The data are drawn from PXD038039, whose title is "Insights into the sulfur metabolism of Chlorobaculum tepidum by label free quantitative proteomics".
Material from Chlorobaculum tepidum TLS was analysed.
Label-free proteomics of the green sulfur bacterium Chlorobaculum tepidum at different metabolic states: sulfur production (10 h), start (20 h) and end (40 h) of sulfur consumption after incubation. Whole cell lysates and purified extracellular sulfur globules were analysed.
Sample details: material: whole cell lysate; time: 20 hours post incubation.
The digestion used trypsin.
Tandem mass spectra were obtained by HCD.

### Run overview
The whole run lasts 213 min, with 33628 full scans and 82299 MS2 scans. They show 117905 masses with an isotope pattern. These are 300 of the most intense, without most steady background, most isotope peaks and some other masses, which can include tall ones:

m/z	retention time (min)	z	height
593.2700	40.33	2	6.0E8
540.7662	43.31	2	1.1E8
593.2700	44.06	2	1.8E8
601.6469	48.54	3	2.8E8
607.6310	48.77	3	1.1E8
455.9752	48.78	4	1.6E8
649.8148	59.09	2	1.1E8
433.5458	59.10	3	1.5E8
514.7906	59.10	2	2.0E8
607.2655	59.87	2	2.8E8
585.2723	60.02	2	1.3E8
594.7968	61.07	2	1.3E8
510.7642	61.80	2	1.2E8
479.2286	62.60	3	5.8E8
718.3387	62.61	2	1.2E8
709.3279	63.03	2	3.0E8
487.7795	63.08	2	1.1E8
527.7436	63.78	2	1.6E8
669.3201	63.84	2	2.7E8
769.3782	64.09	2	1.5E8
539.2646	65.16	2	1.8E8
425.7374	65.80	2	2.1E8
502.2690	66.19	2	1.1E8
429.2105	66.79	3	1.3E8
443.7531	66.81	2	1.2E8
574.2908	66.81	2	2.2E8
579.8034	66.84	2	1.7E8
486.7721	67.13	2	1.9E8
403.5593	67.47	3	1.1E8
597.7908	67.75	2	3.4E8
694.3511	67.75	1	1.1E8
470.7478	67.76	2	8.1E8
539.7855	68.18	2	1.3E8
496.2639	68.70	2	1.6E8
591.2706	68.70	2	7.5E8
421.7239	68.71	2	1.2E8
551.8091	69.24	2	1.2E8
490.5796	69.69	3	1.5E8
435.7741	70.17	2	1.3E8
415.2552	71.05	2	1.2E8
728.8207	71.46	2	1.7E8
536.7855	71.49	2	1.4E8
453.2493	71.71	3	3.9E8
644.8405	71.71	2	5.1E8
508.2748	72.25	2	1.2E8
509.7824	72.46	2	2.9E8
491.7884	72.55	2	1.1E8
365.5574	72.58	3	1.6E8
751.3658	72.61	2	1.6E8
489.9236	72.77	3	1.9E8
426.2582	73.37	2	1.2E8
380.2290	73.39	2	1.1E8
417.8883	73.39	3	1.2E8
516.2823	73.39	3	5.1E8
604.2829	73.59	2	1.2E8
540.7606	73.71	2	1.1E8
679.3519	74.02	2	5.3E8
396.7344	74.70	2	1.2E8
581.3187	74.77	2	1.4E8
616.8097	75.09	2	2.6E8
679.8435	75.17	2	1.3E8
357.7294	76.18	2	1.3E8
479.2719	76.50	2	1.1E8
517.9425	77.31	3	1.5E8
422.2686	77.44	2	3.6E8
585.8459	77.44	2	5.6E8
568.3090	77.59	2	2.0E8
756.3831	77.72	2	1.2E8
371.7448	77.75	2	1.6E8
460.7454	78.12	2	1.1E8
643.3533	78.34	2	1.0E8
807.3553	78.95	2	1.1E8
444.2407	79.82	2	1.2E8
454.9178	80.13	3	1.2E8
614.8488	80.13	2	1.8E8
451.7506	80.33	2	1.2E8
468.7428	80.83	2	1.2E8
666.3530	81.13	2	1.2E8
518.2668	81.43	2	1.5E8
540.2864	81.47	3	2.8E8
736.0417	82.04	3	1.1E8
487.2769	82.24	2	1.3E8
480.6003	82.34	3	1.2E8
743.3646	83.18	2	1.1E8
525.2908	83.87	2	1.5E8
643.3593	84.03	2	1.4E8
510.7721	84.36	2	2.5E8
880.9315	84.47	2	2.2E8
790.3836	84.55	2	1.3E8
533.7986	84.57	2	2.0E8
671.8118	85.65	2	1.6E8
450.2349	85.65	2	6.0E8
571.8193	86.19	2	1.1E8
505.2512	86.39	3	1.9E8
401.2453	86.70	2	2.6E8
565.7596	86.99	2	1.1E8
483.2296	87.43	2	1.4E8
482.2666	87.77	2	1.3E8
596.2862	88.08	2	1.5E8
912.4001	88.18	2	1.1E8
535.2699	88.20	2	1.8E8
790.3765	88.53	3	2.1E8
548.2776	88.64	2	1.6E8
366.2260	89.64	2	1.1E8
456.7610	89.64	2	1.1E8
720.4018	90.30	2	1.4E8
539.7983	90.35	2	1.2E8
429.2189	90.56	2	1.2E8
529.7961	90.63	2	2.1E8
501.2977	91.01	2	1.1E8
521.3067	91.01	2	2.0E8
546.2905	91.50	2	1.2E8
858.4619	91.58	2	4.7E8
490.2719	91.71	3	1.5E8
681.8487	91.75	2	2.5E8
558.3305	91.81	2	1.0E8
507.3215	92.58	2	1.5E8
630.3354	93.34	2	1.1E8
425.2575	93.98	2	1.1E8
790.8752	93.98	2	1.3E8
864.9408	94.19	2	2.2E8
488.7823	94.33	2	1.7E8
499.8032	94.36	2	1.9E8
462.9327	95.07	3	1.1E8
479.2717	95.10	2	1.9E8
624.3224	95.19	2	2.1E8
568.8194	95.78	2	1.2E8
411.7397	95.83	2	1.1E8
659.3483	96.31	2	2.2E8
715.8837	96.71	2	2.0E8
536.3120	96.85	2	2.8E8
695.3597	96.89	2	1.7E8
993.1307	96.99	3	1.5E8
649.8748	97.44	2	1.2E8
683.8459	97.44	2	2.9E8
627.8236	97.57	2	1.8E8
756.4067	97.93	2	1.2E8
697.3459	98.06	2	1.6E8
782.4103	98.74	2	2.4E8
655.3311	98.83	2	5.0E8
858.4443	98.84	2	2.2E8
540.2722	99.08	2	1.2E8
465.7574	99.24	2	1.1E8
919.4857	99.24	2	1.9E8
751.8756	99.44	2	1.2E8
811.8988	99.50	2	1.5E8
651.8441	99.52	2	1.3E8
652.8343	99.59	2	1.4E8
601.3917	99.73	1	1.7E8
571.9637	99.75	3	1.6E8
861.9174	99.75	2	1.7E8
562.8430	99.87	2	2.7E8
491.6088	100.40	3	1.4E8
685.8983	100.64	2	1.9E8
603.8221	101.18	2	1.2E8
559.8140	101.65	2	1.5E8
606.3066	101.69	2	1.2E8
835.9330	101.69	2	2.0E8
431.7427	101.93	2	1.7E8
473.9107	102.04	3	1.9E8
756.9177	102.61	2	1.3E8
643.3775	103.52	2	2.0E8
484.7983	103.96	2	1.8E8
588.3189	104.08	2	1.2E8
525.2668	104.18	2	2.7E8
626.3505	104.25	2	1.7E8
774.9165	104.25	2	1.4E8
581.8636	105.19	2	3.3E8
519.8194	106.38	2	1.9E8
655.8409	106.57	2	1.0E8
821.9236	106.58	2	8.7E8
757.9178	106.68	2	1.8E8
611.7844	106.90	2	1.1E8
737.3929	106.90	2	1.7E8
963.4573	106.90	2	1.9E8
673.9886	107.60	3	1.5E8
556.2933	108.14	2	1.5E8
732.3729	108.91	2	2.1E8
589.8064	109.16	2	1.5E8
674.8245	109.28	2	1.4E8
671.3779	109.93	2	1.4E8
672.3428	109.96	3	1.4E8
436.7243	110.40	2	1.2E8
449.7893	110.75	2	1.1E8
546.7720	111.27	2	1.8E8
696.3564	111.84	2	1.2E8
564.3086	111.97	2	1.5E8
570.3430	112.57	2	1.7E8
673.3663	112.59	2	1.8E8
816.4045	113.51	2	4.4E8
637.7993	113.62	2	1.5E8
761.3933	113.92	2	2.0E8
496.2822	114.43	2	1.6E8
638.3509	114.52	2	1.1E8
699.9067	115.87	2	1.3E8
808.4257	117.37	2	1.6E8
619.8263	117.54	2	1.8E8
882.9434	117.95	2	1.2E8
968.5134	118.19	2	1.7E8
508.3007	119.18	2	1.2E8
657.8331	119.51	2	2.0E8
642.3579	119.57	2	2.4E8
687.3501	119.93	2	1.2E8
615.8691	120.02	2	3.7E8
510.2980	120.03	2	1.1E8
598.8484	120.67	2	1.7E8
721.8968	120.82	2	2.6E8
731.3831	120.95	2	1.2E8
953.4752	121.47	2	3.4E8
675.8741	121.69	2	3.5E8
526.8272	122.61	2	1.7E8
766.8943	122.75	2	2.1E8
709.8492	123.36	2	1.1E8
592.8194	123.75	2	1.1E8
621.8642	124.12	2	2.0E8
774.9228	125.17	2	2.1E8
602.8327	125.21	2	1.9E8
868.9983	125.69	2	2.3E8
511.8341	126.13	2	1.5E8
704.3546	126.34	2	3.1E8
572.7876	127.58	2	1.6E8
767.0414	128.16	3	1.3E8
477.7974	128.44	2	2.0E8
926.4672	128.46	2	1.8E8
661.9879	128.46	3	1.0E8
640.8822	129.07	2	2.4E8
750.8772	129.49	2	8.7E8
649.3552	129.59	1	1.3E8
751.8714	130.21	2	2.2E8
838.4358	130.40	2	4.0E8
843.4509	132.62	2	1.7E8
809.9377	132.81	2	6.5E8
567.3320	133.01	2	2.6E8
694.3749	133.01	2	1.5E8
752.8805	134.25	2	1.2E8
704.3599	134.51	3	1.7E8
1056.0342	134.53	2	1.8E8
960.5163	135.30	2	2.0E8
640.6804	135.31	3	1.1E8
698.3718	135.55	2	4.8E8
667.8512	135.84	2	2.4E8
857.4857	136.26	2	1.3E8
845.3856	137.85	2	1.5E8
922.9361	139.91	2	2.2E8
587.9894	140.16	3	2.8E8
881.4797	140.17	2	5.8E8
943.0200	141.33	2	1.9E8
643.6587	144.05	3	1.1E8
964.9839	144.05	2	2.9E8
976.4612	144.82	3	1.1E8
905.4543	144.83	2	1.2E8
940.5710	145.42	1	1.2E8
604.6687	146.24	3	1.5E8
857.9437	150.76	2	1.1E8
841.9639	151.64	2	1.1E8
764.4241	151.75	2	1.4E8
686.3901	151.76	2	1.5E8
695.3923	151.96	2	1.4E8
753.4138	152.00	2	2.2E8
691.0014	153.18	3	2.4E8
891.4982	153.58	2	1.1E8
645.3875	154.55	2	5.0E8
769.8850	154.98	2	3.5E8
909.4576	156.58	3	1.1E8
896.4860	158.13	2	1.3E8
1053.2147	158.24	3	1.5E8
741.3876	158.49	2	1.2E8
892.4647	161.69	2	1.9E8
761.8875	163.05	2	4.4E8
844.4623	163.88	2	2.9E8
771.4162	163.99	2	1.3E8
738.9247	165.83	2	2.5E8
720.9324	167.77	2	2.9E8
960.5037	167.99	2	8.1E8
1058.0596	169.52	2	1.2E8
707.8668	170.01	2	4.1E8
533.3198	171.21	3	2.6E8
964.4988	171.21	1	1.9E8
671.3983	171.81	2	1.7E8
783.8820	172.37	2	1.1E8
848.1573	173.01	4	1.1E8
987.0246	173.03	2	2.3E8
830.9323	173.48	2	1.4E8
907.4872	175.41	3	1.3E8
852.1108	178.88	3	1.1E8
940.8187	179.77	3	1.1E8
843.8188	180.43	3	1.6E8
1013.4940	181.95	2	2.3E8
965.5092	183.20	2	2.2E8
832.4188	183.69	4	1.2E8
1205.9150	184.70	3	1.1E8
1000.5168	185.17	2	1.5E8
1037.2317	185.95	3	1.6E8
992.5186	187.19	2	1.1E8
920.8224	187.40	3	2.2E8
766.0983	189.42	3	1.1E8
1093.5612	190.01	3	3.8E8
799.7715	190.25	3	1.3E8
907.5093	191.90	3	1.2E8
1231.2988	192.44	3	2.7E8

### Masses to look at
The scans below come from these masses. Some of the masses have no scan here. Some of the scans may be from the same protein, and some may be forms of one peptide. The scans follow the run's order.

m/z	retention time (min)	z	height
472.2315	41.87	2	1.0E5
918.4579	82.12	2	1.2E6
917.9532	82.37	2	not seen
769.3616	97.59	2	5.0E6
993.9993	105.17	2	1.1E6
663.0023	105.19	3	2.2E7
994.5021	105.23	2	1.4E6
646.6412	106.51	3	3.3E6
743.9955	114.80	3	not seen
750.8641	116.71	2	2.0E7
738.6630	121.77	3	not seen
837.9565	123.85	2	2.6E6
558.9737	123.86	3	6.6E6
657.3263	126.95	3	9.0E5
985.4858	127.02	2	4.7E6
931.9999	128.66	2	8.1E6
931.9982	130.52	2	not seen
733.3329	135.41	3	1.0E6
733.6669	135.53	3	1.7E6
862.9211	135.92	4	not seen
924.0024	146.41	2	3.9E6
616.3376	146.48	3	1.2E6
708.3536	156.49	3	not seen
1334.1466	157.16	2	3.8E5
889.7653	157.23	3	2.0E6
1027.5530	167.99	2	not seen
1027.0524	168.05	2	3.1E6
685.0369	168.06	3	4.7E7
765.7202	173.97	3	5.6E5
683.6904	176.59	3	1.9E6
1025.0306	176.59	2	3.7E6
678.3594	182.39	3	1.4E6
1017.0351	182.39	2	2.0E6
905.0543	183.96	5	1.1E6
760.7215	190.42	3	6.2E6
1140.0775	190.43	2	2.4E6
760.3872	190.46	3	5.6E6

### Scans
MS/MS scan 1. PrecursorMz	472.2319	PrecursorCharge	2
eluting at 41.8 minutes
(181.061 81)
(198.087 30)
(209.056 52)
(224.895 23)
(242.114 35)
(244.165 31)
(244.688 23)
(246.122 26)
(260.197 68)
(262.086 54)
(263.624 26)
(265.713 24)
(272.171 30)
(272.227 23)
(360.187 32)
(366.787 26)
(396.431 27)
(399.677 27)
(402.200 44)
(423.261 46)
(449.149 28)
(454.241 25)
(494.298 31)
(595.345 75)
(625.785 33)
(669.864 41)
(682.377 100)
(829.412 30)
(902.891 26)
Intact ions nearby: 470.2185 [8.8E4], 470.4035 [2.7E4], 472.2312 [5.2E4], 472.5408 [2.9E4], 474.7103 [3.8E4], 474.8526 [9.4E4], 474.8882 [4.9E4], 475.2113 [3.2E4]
Best hit: NM(ox)STAYIK
Probability correct: 99%
Source protein: cysteine desulfurase (iscS, Q8KB03)
Labelled peaks: 260.197 [y2] | 423.261 [y3] | 494.298 [y4] | 595.345 [y5] | 682.377 [y6] | 829.412 [y7] | 262.086 [b2] | 198.087 [b2-CH4SO]

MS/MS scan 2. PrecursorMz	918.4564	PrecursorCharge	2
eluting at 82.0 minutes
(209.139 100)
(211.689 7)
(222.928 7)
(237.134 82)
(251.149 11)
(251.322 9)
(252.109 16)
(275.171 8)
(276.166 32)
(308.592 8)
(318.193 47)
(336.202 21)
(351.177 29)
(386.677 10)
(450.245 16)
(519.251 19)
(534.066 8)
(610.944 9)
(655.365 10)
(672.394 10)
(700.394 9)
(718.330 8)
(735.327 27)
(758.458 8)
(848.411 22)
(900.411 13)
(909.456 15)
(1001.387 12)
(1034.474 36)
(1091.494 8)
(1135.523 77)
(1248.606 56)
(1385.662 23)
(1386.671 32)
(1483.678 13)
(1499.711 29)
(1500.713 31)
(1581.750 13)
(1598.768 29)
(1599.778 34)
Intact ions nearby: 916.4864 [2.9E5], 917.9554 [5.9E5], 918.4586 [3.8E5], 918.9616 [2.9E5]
Best hit: HVVNHLTGEISENETR at M+1
Probability correct: 99%
Source protein: Es1 family protein (CT1680, Q8KBV2)
Labelled peaks: 276.166 [y2] | 519.251 [y4] | 735.327 [y6] | 848.411 [y7] | 1034.474 [y9] | 1135.523 [y10] | 1248.606 [y11] | 1385.662 [y12] | 1499.711 [y13] | 1598.768 [y14] | 237.134 [b2] | 336.202 [b3] | 450.245 [b4] | 700.394 [b6] | 1581.750 [y14-NH3] | 318.193 [b3-H2O] | 209.139 [a2] | 672.394 [a6] | 251.149 [internal HL] | 252.109 [internal NH] | 351.177 [internal VNH] | 1386.671 [y12 13C] | 1500.713 [y13 13C] | 1599.778 [y14 13C]

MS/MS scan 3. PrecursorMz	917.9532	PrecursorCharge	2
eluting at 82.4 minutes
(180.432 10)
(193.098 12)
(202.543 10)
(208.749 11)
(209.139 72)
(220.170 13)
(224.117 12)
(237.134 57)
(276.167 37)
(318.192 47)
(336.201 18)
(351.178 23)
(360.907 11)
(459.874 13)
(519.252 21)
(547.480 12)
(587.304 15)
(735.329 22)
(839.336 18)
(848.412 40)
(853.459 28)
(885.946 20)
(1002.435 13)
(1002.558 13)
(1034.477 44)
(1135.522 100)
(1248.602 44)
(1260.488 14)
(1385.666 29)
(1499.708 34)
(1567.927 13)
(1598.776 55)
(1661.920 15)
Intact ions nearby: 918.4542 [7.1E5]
Best hit: HVVNHLTGEISENETR
Probability correct: 99%
Source protein: Es1 family protein (CT1680, Q8KBV2)
Labelled peaks: 276.167 [y2] | 519.252 [y4] | 735.329 [y6] | 848.412 [y7] | 1034.477 [y9] | 1135.522 [y10] | 1248.602 [y11] | 1385.666 [y12] | 1499.708 [y13] | 1598.776 [y14] | 237.134 [b2] | 336.201 [b3] | 587.304 [b5] | 318.192 [b3-H2O] | 209.139 [a2] | 351.178 [internal VNH]

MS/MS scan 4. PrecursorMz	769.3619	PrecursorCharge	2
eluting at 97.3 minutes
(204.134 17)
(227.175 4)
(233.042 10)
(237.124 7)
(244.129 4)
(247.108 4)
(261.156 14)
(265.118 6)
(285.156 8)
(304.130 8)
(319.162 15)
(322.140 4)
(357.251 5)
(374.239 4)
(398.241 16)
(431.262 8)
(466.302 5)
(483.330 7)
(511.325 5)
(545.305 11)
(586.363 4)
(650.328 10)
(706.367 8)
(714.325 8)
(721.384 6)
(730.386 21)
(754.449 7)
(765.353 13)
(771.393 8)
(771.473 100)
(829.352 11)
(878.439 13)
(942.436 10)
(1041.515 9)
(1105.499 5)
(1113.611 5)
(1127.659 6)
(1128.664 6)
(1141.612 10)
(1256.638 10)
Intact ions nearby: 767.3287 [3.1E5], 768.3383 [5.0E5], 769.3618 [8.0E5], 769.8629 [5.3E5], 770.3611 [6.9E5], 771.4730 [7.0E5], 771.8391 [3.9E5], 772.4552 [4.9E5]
Best hit: unassigned

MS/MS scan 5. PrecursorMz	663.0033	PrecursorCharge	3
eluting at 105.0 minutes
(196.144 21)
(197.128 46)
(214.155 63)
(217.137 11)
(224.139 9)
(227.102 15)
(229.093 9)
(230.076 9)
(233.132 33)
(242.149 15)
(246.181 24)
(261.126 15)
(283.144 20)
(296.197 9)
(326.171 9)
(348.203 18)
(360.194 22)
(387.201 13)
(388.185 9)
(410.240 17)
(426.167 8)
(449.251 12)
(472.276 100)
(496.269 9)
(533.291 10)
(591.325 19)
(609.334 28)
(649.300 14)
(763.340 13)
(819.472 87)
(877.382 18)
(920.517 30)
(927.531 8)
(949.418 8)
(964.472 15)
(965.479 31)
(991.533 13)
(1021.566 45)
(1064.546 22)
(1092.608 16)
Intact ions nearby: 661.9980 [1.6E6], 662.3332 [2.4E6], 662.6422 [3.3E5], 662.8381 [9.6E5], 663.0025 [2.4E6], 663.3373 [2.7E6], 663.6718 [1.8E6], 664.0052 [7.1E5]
Best hit: QIYFDNNATTPLHPEVK
Probability correct: 99%
Source protein: cysteine desulfurase (iscS, Q8KB03)
Labelled peaks: 246.181 [y2] | 472.276 [y4] | 609.334 [y5] | 819.472 [y7] | 410.240 [y7(2+)] | 920.517 [y8] | 1021.566 [y9] | 1092.608 [y10] | 242.149 [b2] | 591.325 [y5-H2O] | 224.139 [b2-H2O] | 387.201 [b3-H2O] | 388.185 [b3-NH3] | 649.300 [b5-H2O] | 763.340 [b6-H2O] | 877.382 [b7-H2O] | 214.155 [a2] | 227.102 [internal PE] | 229.093 [internal NN] | 230.076 [internal DN] | 326.171 [internal PEV] | 348.203 [internal PLH] | 426.167 [internal YFD] | 449.251 [internal TPLH]

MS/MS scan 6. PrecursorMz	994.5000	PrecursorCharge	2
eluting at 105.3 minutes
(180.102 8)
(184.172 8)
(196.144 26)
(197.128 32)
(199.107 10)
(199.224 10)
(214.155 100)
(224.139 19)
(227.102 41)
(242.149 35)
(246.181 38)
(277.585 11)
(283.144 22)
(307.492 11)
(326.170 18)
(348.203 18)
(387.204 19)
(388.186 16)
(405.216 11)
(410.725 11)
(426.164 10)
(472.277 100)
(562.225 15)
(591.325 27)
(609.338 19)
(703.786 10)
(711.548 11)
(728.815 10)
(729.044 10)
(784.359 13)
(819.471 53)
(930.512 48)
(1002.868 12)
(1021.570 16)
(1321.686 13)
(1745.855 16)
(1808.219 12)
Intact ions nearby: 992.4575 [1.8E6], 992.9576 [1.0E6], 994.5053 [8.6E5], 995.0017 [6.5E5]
Best hit: QIYFDNNATTPLHPEVK at M+1
Probability correct: 85%
Source protein: cysteine desulfurase (iscS, Q8KB03)
Labelled peaks: 246.181 [y2] | 472.277 [y4] | 609.338 [y5] | 819.471 [y7] | 1021.570 [y9] | 1745.855 [y15] | 242.149 [b2] | 405.216 [b3] | 591.325 [y5-H2O] | 224.139 [b2-H2O] | 387.204 [b3-H2O] | 388.186 [b3-NH3] | 214.155 [a2] | 199.107 [internal TP] | 227.102 [internal PE] | 326.170 [internal PEV] | 348.203 [internal PLH] | 426.164 [internal YFD]

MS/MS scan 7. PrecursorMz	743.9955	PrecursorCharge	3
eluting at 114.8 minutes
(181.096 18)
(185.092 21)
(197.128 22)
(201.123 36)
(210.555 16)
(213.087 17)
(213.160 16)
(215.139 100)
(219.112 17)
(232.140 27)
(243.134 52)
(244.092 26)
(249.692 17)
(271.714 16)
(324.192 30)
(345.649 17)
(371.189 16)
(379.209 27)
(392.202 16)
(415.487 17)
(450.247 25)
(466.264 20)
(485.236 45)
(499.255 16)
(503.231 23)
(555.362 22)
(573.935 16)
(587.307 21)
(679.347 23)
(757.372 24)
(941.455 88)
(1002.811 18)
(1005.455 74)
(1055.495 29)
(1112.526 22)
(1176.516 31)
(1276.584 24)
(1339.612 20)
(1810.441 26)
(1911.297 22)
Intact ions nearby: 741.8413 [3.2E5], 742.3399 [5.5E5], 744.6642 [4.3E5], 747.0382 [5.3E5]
Best hit: ELVAAMEM(ox)YGNPSSM(ox)HAFGR
Probability correct: 50%
Other possibilities: ELVAAM(ox)EMYGNPSSM(ox)HAFGR (40%)
The peaks do not settle the modification site.
Source protein: cysteine desulfurase (iscS, Q8KB03)
Labelled peaks under the best match: 232.140 [y2] | 379.209 [y3] | 450.247 [y4] | 587.307 [y5] | 1005.455 [y9] | 503.231 [y9(2+)] | 1176.516 [y11] | 243.134 [b2] | 757.372 [y7-CH4SO] | 941.455 [y9-CH4SO] | 1055.495 [y10-CH4SO] | 1112.526 [y11-CH4SO] | 324.192 [b3-H2O] | 466.264 [b5-H2O] | 215.139 [a2]

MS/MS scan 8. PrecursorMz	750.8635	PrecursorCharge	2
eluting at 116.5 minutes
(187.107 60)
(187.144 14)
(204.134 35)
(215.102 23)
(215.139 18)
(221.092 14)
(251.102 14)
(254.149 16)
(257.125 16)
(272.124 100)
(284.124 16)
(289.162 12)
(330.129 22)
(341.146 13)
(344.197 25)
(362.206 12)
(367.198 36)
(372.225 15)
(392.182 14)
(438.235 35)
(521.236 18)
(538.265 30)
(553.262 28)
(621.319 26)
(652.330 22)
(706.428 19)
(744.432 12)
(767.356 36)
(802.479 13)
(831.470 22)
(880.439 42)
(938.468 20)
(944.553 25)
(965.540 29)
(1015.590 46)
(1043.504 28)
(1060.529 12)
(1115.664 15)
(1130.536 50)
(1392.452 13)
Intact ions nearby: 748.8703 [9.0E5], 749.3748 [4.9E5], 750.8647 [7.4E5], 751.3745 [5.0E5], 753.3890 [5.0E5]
Best hit: GVDVSYLDVDAYGK
Probability correct: 99%
Source protein: cysteine desulfurase (iscS, Q8KB03)
Labelled peaks: 204.134 [y2] | 367.198 [y3] | 438.235 [y4] | 553.262 [y5] | 652.330 [y6] | 767.356 [y7] | 880.439 [y8] | 1043.504 [y9] | 1130.536 [y10] | 272.124 [b3] | 187.107 [y2-NH3] | 215.102 [internal VD] | 221.092 [internal YG] | 251.102 [internal SY] | 330.129 [internal DVD] | 392.182 [internal YLD]
Probably co-isolated: EGAQVALSNVATAIR (2+), giving 744.432 [y7] | 831.470 [y8] | 944.553 [y9] | 1015.590 [y10]

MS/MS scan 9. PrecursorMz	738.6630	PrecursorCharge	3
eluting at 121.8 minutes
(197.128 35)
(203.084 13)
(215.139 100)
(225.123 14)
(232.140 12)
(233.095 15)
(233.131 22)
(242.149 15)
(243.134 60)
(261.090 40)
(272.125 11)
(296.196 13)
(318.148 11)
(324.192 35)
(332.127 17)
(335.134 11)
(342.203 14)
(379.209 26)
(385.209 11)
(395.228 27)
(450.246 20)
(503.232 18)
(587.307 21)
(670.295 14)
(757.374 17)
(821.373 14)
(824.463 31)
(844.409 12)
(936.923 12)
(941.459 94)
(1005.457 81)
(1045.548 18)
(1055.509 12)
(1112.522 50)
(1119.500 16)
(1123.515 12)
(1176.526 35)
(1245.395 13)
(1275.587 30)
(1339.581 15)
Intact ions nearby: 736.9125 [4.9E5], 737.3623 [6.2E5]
Best hit: ELVAAMEMYGNPSSM(ox)HAFGR
Probability correct: 99%
Source protein: cysteine desulfurase (iscS, Q8KB03)
Labelled peaks: 232.140 [y2] | 379.209 [y3] | 450.246 [y4] | 587.307 [y5] | 821.373 [y7] | 1005.457 [y9] | 503.232 [y9(2+)] | 1119.500 [y10] | 1176.526 [y11] | 1339.581 [y12] | 670.295 [y12(2+)] | 243.134 [b2] | 342.203 [b3] | 757.374 [y7-CH4SO] | 844.409 [y8-CH4SO] | 941.459 [y9-CH4SO] | 1055.509 [y10-CH4SO] | 1112.522 [y11-CH4SO] | 1275.587 [y12-CH4SO] | 225.123 [b2-H2O] | 324.192 [b3-H2O] | 395.228 [b4-H2O] | 215.139 [a2] | 203.084 [internal AM] | 233.095 [internal ME-CO] | 242.149 [internal VAA] | 261.090 [internal ME] | 272.125 [internal PSS] | 332.127 [internal AME] | 335.134 [internal YGN]

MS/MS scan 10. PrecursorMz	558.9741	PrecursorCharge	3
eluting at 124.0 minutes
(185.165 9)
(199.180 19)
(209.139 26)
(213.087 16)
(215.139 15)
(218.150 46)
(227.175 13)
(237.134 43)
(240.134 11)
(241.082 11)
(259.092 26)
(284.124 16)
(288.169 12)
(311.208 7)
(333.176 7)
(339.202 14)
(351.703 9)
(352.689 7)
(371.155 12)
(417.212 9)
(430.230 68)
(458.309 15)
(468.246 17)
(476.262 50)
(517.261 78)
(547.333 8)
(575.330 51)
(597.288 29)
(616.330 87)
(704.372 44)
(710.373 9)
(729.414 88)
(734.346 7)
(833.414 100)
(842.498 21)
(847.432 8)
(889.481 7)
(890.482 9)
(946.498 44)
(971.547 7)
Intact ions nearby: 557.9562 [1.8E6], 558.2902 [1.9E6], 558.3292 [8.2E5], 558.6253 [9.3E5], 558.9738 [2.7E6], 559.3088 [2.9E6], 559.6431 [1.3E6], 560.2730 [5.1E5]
Best hit: HVPAAVEEIIVSPDAK
Probability correct: 99%
Source protein: Es1 family protein (CT1680, Q8KBV2)
Labelled peaks: 218.150 [y2] | 333.176 [y3] | 430.230 [y4] | 517.261 [y5] | 616.330 [y6] | 729.414 [y7] | 842.498 [y8] | 971.547 [y9] | 237.134 [b2] | 476.262 [b5] | 575.330 [b6] | 288.169 [b6(2+)] | 704.372 [b7] | 352.689 [b7(2+)] | 833.414 [b8] | 417.212 [b8(2+)] | 946.498 [b9] | 209.139 [a2] | 547.333 [a6] | 199.180 [internal II-CO] | 213.087 [internal PD] | 227.175 [internal II] | 240.134 [internal PAA] | 241.082 [internal EE-H2O] | 259.092 [internal EE] | 284.124 [internal PDA] | 339.202 [internal VPAA] | 371.155 [internal SPDA] | 468.246 [internal PAAVE] | 597.288 [internal PAAVEE]

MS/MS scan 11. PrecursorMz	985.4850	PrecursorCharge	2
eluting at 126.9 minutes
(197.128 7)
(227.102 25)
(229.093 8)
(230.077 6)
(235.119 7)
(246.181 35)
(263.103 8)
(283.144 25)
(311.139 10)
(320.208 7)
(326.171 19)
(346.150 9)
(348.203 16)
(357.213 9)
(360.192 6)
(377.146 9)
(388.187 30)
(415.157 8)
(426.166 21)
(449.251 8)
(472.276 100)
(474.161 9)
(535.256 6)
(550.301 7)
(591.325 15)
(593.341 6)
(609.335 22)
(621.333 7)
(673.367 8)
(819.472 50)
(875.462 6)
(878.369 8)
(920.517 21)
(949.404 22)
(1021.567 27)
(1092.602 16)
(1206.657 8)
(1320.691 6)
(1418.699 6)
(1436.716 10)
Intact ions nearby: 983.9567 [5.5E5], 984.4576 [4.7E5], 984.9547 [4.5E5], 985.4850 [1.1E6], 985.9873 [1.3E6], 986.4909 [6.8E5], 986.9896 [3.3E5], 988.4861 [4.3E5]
Compared with scan 5, the neutral mass is about 17.03 Da lighter. The peaks in common include scan 5's y2, y4, y5, y7, y8, y9 and y10.
Best hit: (pyro)-QIYFDNNATTPLHPEVK
Probability correct: 99%
Source protein: cysteine desulfurase (iscS, Q8KB03)
Labelled peaks: 246.181 [y2] | 472.276 [y4] | 609.335 [y5] | 819.472 [y7] | 920.517 [y8] | 1021.567 [y9] | 1092.602 [y10] | 1206.657 [y11] | 1320.691 [y12] | 388.187 [b3] | 535.256 [b4] | 878.369 [b7] | 949.404 [b8] | 357.213 [y3-H2O] | 591.325 [y5-H2O] | 1418.699 [y13-NH3] | 197.128 [a2] | 360.192 [a3] | 227.102 [internal PE] | 229.093 [internal NN] | 230.077 [internal DN] | 235.119 [internal HP] | 263.103 [internal FD] | 283.144 [internal YF-CO] | 311.139 [internal YF] | 326.171 [internal PEV] | 348.203 [internal PLH] | 377.146 [internal FDN] | 415.157 [internal DNNA] | 426.166 [internal YFD] | 449.251 [internal TPLH] | 673.367 [internal PLHPEV]

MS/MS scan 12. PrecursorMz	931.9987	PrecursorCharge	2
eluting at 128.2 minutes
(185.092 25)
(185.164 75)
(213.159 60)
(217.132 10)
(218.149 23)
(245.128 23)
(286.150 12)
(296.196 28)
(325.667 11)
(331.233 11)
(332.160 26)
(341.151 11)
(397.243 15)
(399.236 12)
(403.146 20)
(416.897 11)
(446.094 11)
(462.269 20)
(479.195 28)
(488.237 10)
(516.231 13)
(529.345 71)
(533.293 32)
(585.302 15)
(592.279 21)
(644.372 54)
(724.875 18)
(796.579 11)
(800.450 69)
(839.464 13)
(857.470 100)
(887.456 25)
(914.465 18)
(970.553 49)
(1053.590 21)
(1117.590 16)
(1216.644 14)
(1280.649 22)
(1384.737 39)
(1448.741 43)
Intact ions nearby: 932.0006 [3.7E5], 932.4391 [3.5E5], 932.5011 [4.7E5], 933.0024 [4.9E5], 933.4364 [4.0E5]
Best hit: IVTTPAYM(ox)LGPGISDIAK
Probability correct: 99%
Source protein: Es1 family protein (CT1680, Q8KBV2)
Labelled peaks: 218.149 [y2] | 331.233 [y3] | 533.293 [y5] | 800.450 [y8] | 857.470 [y9] | 970.553 [y10] | 1117.590 [y11] | 1280.649 [y12] | 1448.741 [y14] | 724.875 [y14(2+)] | 213.159 [b2] | 839.464 [y9-H2O] | 1053.590 [y11-CH4SO] | 1384.737 [y14-CH4SO] | 296.196 [b3-H2O] | 397.243 [b4-H2O] | 185.164 [a2] | 332.160 [internal PAY] | 479.195 [internal PAYM(ox)] | 592.279 [internal PAYM(ox)L]

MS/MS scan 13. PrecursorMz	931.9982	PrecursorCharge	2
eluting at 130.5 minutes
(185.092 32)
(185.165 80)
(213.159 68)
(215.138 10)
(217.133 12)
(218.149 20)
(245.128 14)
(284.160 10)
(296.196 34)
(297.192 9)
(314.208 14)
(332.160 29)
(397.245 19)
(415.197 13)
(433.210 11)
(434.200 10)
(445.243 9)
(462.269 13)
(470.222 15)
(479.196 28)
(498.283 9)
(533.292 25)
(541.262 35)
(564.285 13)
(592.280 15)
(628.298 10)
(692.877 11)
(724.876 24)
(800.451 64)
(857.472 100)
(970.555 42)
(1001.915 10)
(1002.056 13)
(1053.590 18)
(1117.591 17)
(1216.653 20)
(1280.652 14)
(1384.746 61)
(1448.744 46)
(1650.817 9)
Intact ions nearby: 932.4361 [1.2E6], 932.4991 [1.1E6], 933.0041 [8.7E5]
Same precursor as scan 12, but 2 min later. Shared peaks include that scan's y5, y8, y9, y10, y11, y12, y14 and y14(2+).
Best hit: IVTTPAYM(ox)LGPGISDIAK
Probability correct: 99%
Source protein: Es1 family protein (CT1680, Q8KBV2)
Labelled peaks: 218.149 [y2] | 533.292 [y5] | 800.451 [y8] | 857.472 [y9] | 970.555 [y10] | 1117.591 [y11] | 1280.652 [y12] | 1448.744 [y14] | 724.876 [y14(2+)] | 213.159 [b2] | 314.208 [b3] | 1053.590 [y11-CH4SO] | 1216.653 [y12-CH4SO] | 1384.746 [y14-CH4SO] | 692.877 [y14-CH4SO(2+)] | 296.196 [b3-H2O] | 397.245 [b4-H2O] | 185.165 [a2] | 332.160 [internal PAY] | 433.210 [internal TPAY] | 470.222 [internal PGISD] | 479.196 [internal PAYM(ox)] | 592.280 [internal PAYM(ox)L]

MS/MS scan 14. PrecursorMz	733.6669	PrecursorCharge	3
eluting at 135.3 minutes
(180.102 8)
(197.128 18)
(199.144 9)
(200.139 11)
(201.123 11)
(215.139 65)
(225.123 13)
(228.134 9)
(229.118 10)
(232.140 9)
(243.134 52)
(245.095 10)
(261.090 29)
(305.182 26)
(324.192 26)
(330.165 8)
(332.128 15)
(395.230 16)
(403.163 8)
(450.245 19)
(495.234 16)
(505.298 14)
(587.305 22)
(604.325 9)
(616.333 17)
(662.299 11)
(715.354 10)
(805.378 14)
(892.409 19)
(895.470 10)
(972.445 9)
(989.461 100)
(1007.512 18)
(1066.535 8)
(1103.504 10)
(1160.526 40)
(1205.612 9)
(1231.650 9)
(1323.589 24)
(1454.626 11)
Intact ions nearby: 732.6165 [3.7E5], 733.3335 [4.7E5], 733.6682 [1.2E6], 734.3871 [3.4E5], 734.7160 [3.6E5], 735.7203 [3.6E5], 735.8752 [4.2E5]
Best hit: ELVAAMEMYGNPSSMHAFGR at M+1
Probability correct: 99%
Source protein: cysteine desulfurase (iscS, Q8KB03)
Labelled peaks: 232.140 [y2] | 450.245 [y4] | 587.305 [y5] | 805.378 [y7] | 892.409 [y8] | 989.461 [y9] | 495.234 [y9(2+)] | 1103.504 [y10] | 1160.526 [y11] | 1323.589 [y12] | 662.299 [y12(2+)] | 1454.626 [y13] | 243.134 [b2] | 225.123 [b2-H2O] | 324.192 [b3-H2O] | 395.230 [b4-H2O] | 215.139 [a2] | 261.090 [internal ME] | 332.128 [internal AME] | 403.163 [internal AAME]

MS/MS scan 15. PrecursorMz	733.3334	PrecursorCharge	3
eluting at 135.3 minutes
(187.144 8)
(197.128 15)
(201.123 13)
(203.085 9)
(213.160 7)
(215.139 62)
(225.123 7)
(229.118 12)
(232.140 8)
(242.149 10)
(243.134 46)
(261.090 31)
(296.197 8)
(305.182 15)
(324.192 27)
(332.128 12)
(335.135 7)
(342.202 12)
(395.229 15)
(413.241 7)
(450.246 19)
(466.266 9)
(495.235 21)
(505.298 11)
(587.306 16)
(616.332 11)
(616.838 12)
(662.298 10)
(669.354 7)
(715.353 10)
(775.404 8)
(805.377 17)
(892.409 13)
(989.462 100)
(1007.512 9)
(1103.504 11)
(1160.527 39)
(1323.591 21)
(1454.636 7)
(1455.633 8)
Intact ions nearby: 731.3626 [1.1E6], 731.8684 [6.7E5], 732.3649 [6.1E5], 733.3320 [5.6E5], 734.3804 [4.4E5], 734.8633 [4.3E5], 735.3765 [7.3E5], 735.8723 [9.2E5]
Relative to scan 9, this peptide measures about 15.99 Da lighter. Shared peaks include scan 9's b2, b3, y2, y4 and y5. Moved by the same mass, divided by the ion's charge: that scan's y7 to 805.377, y9 to 989.462, y9(2+) to 495.235, y10 to 1103.504, y11 to 1160.527.
Best hit: ELVAAMEMYGNPSSMHAFGR
Probability correct: 99%
Source protein: cysteine desulfurase (iscS, Q8KB03)
Labelled peaks: 232.140 [y2] | 450.246 [y4] | 587.306 [y5] | 805.377 [y7] | 892.409 [y8] | 989.462 [y9] | 495.235 [y9(2+)] | 1103.504 [y10] | 1160.527 [y11] | 1323.591 [y12] | 662.298 [y12(2+)] | 1454.636 [y13] | 243.134 [b2] | 342.202 [b3] | 413.241 [b4] | 225.123 [b2-H2O] | 324.192 [b3-H2O] | 395.229 [b4-H2O] | 466.266 [b5-H2O] | 215.139 [a2] | 203.085 [internal AM] | 213.160 [internal LV] | 242.149 [internal VAA] | 261.090 [internal ME] | 332.128 [internal AME] | 335.135 [internal YGN] | 1455.633 [y13 13C]

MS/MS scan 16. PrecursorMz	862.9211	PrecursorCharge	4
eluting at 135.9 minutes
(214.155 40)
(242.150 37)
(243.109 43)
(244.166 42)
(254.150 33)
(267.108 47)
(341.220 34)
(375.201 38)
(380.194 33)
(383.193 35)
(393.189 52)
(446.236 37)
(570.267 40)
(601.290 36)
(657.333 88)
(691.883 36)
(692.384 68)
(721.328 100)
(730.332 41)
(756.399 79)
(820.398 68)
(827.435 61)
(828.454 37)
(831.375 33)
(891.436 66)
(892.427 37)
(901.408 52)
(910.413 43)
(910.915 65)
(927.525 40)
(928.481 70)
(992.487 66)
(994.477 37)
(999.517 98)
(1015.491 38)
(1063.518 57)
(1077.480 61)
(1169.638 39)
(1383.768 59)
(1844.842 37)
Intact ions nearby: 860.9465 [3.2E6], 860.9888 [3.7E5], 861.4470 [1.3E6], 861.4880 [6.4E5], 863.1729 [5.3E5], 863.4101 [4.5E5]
Best hit: unassigned

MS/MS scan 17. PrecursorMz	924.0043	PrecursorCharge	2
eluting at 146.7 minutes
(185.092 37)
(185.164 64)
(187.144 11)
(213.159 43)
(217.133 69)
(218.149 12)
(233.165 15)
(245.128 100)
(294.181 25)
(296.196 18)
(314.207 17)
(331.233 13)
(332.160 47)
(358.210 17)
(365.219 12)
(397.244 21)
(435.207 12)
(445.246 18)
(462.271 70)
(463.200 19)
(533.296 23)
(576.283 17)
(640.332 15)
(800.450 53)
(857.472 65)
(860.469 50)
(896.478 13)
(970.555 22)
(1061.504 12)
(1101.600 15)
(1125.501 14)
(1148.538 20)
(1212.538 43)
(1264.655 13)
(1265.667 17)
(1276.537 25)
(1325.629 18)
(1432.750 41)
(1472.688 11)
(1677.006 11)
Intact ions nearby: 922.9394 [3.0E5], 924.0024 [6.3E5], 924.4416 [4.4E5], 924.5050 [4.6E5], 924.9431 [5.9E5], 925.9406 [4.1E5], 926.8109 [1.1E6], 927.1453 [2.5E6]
Relative to scan 13, the neutral mass is about 15.99 Da lighter. Shared peaks include scan 13's b2, b3, y2, y5, y8, y9 and y10. Shifted by that mass: that scan's y11 to 1101.600, y12 to 1264.655, y14 to 1432.750.
Best hit: IVTTPAYMLGPGISDIAK
Probability correct: 99%
Source protein: Es1 family protein (CT1680, Q8KBV2)
Labelled peaks: 218.149 [y2] | 331.233 [y3] | 533.296 [y5] | 800.450 [y8] | 857.472 [y9] | 970.555 [y10] | 1101.600 [y11] | 1264.655 [y12] | 1432.750 [y14] | 213.159 [b2] | 314.207 [b3] | 296.196 [b3-H2O] | 397.244 [b4-H2O] | 185.164 [a2] | 332.160 [internal PAY] | 463.200 [internal PAYM] | 576.283 [internal PAYML] | 1265.667 [y12 13C]

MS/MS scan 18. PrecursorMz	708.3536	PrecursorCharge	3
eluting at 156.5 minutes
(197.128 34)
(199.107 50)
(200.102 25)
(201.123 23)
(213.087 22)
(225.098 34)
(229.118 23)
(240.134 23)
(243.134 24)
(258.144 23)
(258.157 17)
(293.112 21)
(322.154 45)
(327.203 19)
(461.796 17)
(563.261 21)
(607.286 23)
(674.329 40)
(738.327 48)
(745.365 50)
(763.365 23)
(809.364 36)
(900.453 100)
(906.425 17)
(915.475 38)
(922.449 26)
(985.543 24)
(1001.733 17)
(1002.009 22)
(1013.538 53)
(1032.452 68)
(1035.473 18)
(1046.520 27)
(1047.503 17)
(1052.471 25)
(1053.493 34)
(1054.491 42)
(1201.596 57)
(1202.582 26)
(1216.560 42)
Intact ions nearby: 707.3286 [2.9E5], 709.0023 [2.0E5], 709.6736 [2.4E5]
Best hit: RAGTENTLGIMGLAMAVDM(ox)R
Probability correct: 90%
Source protein: cysteine desulfurase (iscS, Q8KB03)
Labelled peaks: 322.154 [y2] | 607.286 [y5] | 738.327 [y6] | 809.364 [y7] | 922.449 [y8] | 900.453 [b9] | 1013.538 [b10] | 1201.596 [b12] | 258.157 [y2-CH4SO] | 674.329 [y6-CH4SO] | 745.365 [y7-CH4SO] | 915.475 [y9-CH4SO] | 985.543 [a10]

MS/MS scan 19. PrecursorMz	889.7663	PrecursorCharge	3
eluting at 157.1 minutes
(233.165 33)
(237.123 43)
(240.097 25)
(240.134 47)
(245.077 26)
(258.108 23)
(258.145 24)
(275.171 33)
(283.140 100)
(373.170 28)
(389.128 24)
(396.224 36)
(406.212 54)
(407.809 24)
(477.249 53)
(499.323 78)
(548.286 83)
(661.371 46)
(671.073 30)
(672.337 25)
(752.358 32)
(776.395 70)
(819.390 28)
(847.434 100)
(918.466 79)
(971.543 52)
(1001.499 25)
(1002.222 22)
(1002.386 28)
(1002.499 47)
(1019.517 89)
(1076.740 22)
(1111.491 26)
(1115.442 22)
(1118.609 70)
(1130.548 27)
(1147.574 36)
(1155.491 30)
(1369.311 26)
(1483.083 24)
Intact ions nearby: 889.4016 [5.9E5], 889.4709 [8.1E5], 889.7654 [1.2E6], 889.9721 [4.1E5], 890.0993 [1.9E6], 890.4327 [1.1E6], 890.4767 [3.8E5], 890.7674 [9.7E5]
Best hit: LFGSEGVEVTIGSDEQTAADIAAMGAK
Probability correct: 90%
Source protein: Es1 family protein (CT1680, Q8KBV2)
Labelled peaks: 275.171 [y3] | 406.212 [y4] | 477.249 [y5] | 548.286 [y6] | 661.371 [y7] | 776.395 [y8] | 847.434 [y9] | 1147.574 [y12] | 819.390 [b8] | 918.466 [b9] | 258.145 [y3-NH3] | 1002.499 [y11-NH3] | 1130.548 [y12-NH3] | 672.337 [b7-H2O] | 1001.499 [b10-H2O] | 233.165 [a2] | 240.097 [internal EQ-H2O] | 245.077 [internal DE] | 258.108 [internal EQ] | 373.170 [internal SEGV] | 389.128 [internal GSDE]

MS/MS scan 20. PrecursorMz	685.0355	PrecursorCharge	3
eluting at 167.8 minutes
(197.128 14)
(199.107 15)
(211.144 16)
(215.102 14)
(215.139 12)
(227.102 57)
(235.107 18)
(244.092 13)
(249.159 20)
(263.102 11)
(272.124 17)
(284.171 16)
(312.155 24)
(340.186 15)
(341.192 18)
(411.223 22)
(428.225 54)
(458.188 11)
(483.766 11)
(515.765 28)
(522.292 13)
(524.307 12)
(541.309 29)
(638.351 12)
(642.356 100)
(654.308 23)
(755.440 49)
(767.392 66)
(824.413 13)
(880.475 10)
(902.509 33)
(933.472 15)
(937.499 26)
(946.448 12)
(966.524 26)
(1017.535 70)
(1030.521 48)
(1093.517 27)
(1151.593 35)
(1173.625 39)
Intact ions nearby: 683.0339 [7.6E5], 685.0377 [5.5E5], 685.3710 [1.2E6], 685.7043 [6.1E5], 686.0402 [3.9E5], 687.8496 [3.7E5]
Best hit: IPVDVNELGVDFLTISGHK
Probability correct: 98%
Source protein: cysteine desulfurase (iscS, Q8KB03)
Labelled peaks: 284.171 [y2] | 341.192 [y3] | 428.225 [y4] | 541.309 [y5] | 642.356 [y6] | 755.440 [y7] | 902.509 [y8] | 1017.535 [y9] | 1173.625 [y11] | 211.144 [b2] | 524.307 [b5] | 638.351 [b6] | 767.392 [b7] | 880.475 [b8] | 937.499 [b9] | 1151.593 [b11] | 197.128 [internal PV] | 215.102 [internal VD] | 215.139 [internal LT] | 235.107 [internal DF-CO] | 244.092 [internal NE] | 263.102 [internal DF] | 272.124 [internal GVD] | 312.155 [internal PVD] | 411.223 [internal PVDV] | 458.188 [internal DVNE] | 654.308 [internal PVDVNE]

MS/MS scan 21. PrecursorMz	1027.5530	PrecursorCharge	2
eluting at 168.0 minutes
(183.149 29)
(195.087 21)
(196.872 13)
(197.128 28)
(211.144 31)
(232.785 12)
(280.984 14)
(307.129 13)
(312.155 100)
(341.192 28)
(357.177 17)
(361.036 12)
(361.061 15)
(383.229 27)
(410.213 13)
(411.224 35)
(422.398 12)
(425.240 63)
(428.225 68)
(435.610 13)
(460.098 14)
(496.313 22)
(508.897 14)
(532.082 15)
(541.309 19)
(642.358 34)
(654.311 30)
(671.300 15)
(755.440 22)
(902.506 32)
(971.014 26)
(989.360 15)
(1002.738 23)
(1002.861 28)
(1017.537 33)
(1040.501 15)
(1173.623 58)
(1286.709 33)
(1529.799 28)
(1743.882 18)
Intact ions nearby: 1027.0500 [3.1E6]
Best hit: IPVDVNELGVDFLTISGHK at M+1
Probability correct: 99%
Source protein: cysteine desulfurase (iscS, Q8KB03)
Labelled peaks: 341.192 [y3] | 428.225 [y4] | 541.309 [y5] | 642.358 [y6] | 755.440 [y7] | 902.506 [y8] | 1017.537 [y9] | 1173.623 [y11] | 1286.709 [y12] | 1529.799 [y14] | 1743.882 [y16] | 211.144 [b2] | 425.240 [b4] | 410.213 [y4-H2O] | 183.149 [a2] | 195.087 [internal GH] | 197.128 [internal PV] | 312.155 [internal PVD] | 357.177 [internal NEL] | 411.224 [internal PVDV] | 654.311 [internal PVDVNE]

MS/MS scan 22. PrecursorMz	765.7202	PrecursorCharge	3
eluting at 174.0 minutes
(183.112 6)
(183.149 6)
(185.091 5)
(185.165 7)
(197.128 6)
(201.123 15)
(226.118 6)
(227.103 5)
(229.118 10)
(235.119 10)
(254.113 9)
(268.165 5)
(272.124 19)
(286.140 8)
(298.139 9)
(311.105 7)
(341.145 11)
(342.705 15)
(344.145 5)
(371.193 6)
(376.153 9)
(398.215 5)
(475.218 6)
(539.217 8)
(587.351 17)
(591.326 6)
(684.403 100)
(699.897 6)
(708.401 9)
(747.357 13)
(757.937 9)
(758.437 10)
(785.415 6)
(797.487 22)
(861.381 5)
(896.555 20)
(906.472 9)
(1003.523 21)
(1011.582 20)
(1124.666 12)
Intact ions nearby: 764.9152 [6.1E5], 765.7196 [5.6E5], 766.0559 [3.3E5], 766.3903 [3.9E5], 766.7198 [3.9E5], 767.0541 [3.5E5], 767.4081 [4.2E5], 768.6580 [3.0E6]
Best hit: STTVEDVEYM(ox)LDVLPGIIER
Probability correct: 90%
Source protein: cysteine desulfurase (iscS, Q8KB03)
Labelled peaks: 587.351 [y5] | 684.403 [y6] | 342.705 [y6(2+)] | 797.487 [y7] | 896.555 [y8] | 1011.582 [y9] | 1124.666 [y10] | 861.381 [b8] | 272.124 [b3-H2O] | 371.193 [b4-H2O] | 183.112 [internal TV-H2O] | 201.123 [internal TV] | 229.118 [internal VE] | 268.165 [internal LPG] | 311.105 [internal YM(ox)] | 344.145 [internal VED] | 376.153 [internal M(ox)LD] | 475.218 [internal M(ox)LDV] | 539.217 [internal VEYM(ox)]

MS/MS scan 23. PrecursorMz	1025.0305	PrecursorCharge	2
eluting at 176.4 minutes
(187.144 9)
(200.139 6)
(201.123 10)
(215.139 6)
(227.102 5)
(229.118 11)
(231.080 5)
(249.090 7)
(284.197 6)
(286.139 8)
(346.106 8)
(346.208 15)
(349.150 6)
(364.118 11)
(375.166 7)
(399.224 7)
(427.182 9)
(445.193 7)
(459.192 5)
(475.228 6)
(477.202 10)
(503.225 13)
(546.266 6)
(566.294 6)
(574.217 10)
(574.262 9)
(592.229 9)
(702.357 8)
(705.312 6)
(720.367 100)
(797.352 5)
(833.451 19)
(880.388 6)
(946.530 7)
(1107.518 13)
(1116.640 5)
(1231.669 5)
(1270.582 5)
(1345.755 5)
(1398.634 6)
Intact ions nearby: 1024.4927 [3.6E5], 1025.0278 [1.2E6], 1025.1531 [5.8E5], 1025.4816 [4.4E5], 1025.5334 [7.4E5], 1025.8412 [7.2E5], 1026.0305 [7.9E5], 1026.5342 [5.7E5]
Best hit: DIDTM(ox)ILDGLIIPGGYGAAK
Probability correct: 99%
Source protein: Es1 family protein (CT1680, Q8KBV2)
Labelled peaks: 346.208 [y4] | 566.294 [y6] | 720.367 [y8] | 833.451 [y9] | 946.530 [y10] | 1116.640 [y12] | 1231.669 [y13] | 229.118 [b2] | 445.193 [b4] | 592.229 [b5] | 705.312 [b6] | 200.139 [y2-H2O] | 427.182 [b4-H2O] | 574.217 [b5-H2O] | 201.123 [a2] | 231.080 [internal TM(ox)-H2O] | 249.090 [internal TM(ox)] | 284.197 [internal GLI] | 286.139 [internal LDG] | 346.106 [internal DTM(ox)-H2O] | 349.150 [internal GYGA] | 364.118 [internal DTM(ox)] | 375.166 [internal PGGY] | 399.224 [internal ILDG] | 477.202 [internal IDTM(ox)] | 503.225 [internal PGGYGA]

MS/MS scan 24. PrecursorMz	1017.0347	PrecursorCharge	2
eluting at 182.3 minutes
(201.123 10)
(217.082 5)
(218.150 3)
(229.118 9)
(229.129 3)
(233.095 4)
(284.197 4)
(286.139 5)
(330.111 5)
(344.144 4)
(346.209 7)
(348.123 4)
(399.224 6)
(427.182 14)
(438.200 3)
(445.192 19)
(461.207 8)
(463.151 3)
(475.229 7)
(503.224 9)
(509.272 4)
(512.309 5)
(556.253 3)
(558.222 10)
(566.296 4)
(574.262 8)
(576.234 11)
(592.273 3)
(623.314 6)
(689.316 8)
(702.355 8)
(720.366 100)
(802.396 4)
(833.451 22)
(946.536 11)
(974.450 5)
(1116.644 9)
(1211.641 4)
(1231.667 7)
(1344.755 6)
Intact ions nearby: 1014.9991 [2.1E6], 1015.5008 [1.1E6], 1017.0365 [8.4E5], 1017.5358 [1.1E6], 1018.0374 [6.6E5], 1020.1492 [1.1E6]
Relative to scan 23, this peptide measures about 15.99 Da lighter. Recurring here: that scan's b4, y4, y6, y8, y9, y10, y12 and y13. Moved by the same mass: scan 23's b5 to 576.234, b6 to 689.316.
Best hit: DIDTMILDGLIIPGGYGAAK
Probability correct: 99%
Source protein: Es1 family protein (CT1680, Q8KBV2)
Labelled peaks: 218.150 [y2] | 346.209 [y4] | 509.272 [y5] | 566.296 [y6] | 623.314 [y7] | 720.366 [y8] | 833.451 [y9] | 946.536 [y10] | 1116.644 [y12] | 1231.667 [y13] | 1344.755 [y14] | 229.118 [b2] | 344.144 [b3] | 445.192 [b4] | 576.234 [b5] | 689.316 [b6] | 802.396 [b7] | 974.450 [b9] | 427.182 [b4-H2O] | 558.222 [b5-H2O] | 201.123 [a2] | 217.082 [internal DT] | 233.095 [internal TM] | 284.197 [internal GLI] | 286.139 [internal LDG] | 330.111 [internal DTM-H2O] | 348.123 [internal DTM] | 399.224 [internal ILDG] | 461.207 [internal IDTM] | 503.224 [internal PGGYGA]

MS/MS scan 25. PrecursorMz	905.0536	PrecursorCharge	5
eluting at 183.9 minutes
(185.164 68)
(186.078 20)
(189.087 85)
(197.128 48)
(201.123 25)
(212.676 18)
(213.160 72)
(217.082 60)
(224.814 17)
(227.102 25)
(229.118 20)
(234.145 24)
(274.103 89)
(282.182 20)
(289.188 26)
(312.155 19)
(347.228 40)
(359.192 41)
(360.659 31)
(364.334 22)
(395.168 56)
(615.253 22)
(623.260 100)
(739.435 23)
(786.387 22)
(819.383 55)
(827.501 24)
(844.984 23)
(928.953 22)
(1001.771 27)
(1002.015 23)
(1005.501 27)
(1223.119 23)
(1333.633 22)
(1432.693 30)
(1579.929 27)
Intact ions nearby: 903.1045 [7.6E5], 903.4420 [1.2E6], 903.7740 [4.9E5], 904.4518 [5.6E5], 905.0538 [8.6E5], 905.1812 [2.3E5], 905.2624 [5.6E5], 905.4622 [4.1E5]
Best hit: unassigned

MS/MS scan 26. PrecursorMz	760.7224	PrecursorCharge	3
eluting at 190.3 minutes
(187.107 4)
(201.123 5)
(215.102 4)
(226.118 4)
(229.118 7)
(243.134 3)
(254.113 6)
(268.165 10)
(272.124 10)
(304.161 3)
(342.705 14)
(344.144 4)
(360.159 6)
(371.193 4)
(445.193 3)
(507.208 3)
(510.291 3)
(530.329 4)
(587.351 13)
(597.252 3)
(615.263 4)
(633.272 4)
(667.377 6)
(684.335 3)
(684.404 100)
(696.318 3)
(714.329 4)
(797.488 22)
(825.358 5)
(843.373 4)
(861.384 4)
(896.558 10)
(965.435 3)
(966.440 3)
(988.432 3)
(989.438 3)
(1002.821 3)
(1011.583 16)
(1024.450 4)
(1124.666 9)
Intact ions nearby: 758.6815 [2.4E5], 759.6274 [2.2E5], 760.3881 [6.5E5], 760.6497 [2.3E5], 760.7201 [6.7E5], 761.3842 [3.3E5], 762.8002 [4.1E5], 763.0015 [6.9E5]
Best hit: STTVEDVEYMLDVLPGIIER at M+1
Probability correct: 99%
Source protein: cysteine desulfurase (iscS, Q8KB03)
Labelled peaks: 304.161 [y2] | 530.329 [y4] | 587.351 [y5] | 684.404 [y6] | 342.705 [y6(2+)] | 797.488 [y7] | 896.558 [y8] | 1011.583 [y9] | 1124.666 [y10] | 633.272 [b6] | 861.384 [b8] | 1024.450 [b9] | 667.377 [y6-NH3] | 272.124 [b3-H2O] | 371.193 [b4-H2O] | 615.263 [b6-H2O] | 714.329 [b7-H2O] | 843.373 [b8-H2O] | 187.107 [internal DV-CO] | 201.123 [internal TV] | 215.102 [internal DV] | 229.118 [internal VE] | 243.134 [internal IE] | 268.165 [internal LPG] | 344.144 [internal VED] | 360.159 [internal MLD] | 445.193 [internal TVED] | 507.208 [internal DVEY] | 510.291 [internal PGIIE]

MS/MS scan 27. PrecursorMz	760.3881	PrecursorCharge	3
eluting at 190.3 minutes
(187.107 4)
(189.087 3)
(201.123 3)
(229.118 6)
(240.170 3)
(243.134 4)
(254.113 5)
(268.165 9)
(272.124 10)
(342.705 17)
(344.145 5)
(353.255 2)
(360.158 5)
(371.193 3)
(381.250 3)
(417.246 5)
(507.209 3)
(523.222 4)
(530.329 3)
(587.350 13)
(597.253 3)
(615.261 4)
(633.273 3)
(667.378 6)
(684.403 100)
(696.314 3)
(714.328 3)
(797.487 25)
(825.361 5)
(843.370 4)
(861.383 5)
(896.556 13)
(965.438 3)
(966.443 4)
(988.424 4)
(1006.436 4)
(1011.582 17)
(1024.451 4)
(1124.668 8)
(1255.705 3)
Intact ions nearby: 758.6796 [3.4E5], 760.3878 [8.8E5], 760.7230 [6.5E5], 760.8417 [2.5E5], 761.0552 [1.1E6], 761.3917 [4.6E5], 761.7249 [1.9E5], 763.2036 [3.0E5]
Compared with scan 22, the neutral mass is about 16.00 Da lighter. Recurring here: that scan's b8, y5, y6, y6(2+), y7, y8, y9 and y10.
Best hit: STTVEDVEYMLDVLPGIIER
Probability correct: 99%
Source protein: cysteine desulfurase (iscS, Q8KB03)
Labelled peaks: 417.246 [y3] | 530.329 [y4] | 587.350 [y5] | 684.403 [y6] | 342.705 [y6(2+)] | 797.487 [y7] | 896.556 [y8] | 1011.582 [y9] | 1124.668 [y10] | 1255.705 [y11] | 189.087 [b2] | 633.273 [b6] | 861.383 [b8] | 1024.451 [b9] | 667.378 [y6-NH3] | 272.124 [b3-H2O] | 371.193 [b4-H2O] | 615.261 [b6-H2O] | 714.328 [b7-H2O] | 843.370 [b8-H2O] | 1006.436 [b9-H2O] | 201.123 [internal TV] | 229.118 [internal VE] | 243.134 [internal IE] | 268.165 [internal LPG] | 344.145 [internal VED] | 360.158 [internal MLD] | 381.250 [internal LPGI] | 507.209 [internal DVEY] | 523.222 [internal VEYM]

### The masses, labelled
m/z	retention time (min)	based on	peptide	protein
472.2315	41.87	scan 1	NM(ox)STAYIK	iscS
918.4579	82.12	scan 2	HVVNHLTGEISENETR at M+1	Es1 family protein (Q8KBV2)
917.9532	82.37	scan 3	HVVNHLTGEISENETR	Es1 family protein (Q8KBV2)
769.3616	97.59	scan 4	unassigned	-
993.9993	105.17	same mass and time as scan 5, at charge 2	QIYFDNNATTPLHPEVK	iscS
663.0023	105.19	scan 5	QIYFDNNATTPLHPEVK	iscS
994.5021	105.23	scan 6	QIYFDNNATTPLHPEVK at M+1	iscS
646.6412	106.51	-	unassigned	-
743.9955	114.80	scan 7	ELVAAMEM(ox)YGNPSSM(ox)HAFGR (site uncertain)	iscS
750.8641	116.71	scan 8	GVDVSYLDVDAYGK	iscS
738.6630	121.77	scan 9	ELVAAMEMYGNPSSM(ox)HAFGR	iscS
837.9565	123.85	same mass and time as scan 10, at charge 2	HVPAAVEEIIVSPDAK	Es1 family protein (Q8KBV2)
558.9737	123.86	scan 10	HVPAAVEEIIVSPDAK	Es1 family protein (Q8KBV2)
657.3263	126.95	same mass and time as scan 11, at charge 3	(pyro)-QIYFDNNATTPLHPEVK	iscS
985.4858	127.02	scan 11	(pyro)-QIYFDNNATTPLHPEVK	iscS
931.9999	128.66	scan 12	IVTTPAYM(ox)LGPGISDIAK	Es1 family protein (Q8KBV2)
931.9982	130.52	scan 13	IVTTPAYM(ox)LGPGISDIAK	Es1 family protein (Q8KBV2)
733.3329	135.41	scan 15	ELVAAMEMYGNPSSMHAFGR	iscS
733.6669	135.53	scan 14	ELVAAMEMYGNPSSMHAFGR at M+1	iscS
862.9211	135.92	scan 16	unassigned	-
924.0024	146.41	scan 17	IVTTPAYMLGPGISDIAK	Es1 family protein (Q8KBV2)
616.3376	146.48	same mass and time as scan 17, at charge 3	IVTTPAYMLGPGISDIAK	Es1 family protein (Q8KBV2)
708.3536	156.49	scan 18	RAGTENTLGIMGLAMAVDM(ox)R	iscS
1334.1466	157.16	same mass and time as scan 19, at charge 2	LFGSEGVEVTIGSDEQTAADIAAMGAK	Es1 family protein (Q8KBV2)
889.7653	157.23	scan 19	LFGSEGVEVTIGSDEQTAADIAAMGAK	Es1 family protein (Q8KBV2)
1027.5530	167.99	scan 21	IPVDVNELGVDFLTISGHK at M+1	iscS
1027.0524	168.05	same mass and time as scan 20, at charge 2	IPVDVNELGVDFLTISGHK	iscS
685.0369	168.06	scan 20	IPVDVNELGVDFLTISGHK	iscS
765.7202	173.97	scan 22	STTVEDVEYM(ox)LDVLPGIIER	iscS
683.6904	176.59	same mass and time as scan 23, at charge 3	DIDTM(ox)ILDGLIIPGGYGAAK	Es1 family protein (Q8KBV2)
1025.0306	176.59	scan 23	DIDTM(ox)ILDGLIIPGGYGAAK	Es1 family protein (Q8KBV2)
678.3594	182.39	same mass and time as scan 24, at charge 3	DIDTMILDGLIIPGGYGAAK	Es1 family protein (Q8KBV2)
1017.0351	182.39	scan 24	DIDTMILDGLIIPGGYGAAK	Es1 family protein (Q8KBV2)
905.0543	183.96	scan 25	unassigned	-
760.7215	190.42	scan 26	STTVEDVEYMLDVLPGIIER at M+1	iscS
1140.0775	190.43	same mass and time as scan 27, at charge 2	STTVEDVEYMLDVLPGIIER	iscS
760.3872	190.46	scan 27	STTVEDVEYMLDVLPGIIER	iscS

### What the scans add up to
- Scans 1, 5, 6, 7, 8, 9, 11, 14, 15, 18, 20, 21, 22, 26 and 27: 7 peptides of cysteine desulfurase (iscS, Q8KB03). These scans cover residues 5-21, 23-42, 119-132, 190-208, 240-259, 363-382 and 385-392 of its 400 residues.
- Scans 2, 3, 10, 12, 13, 17, 19, 23 and 24: 5 peptides of Es1 family protein (CT1680, Q8KBV2). These scans cover residues 47-62, 81-100 and 145-205 of its 218 residues.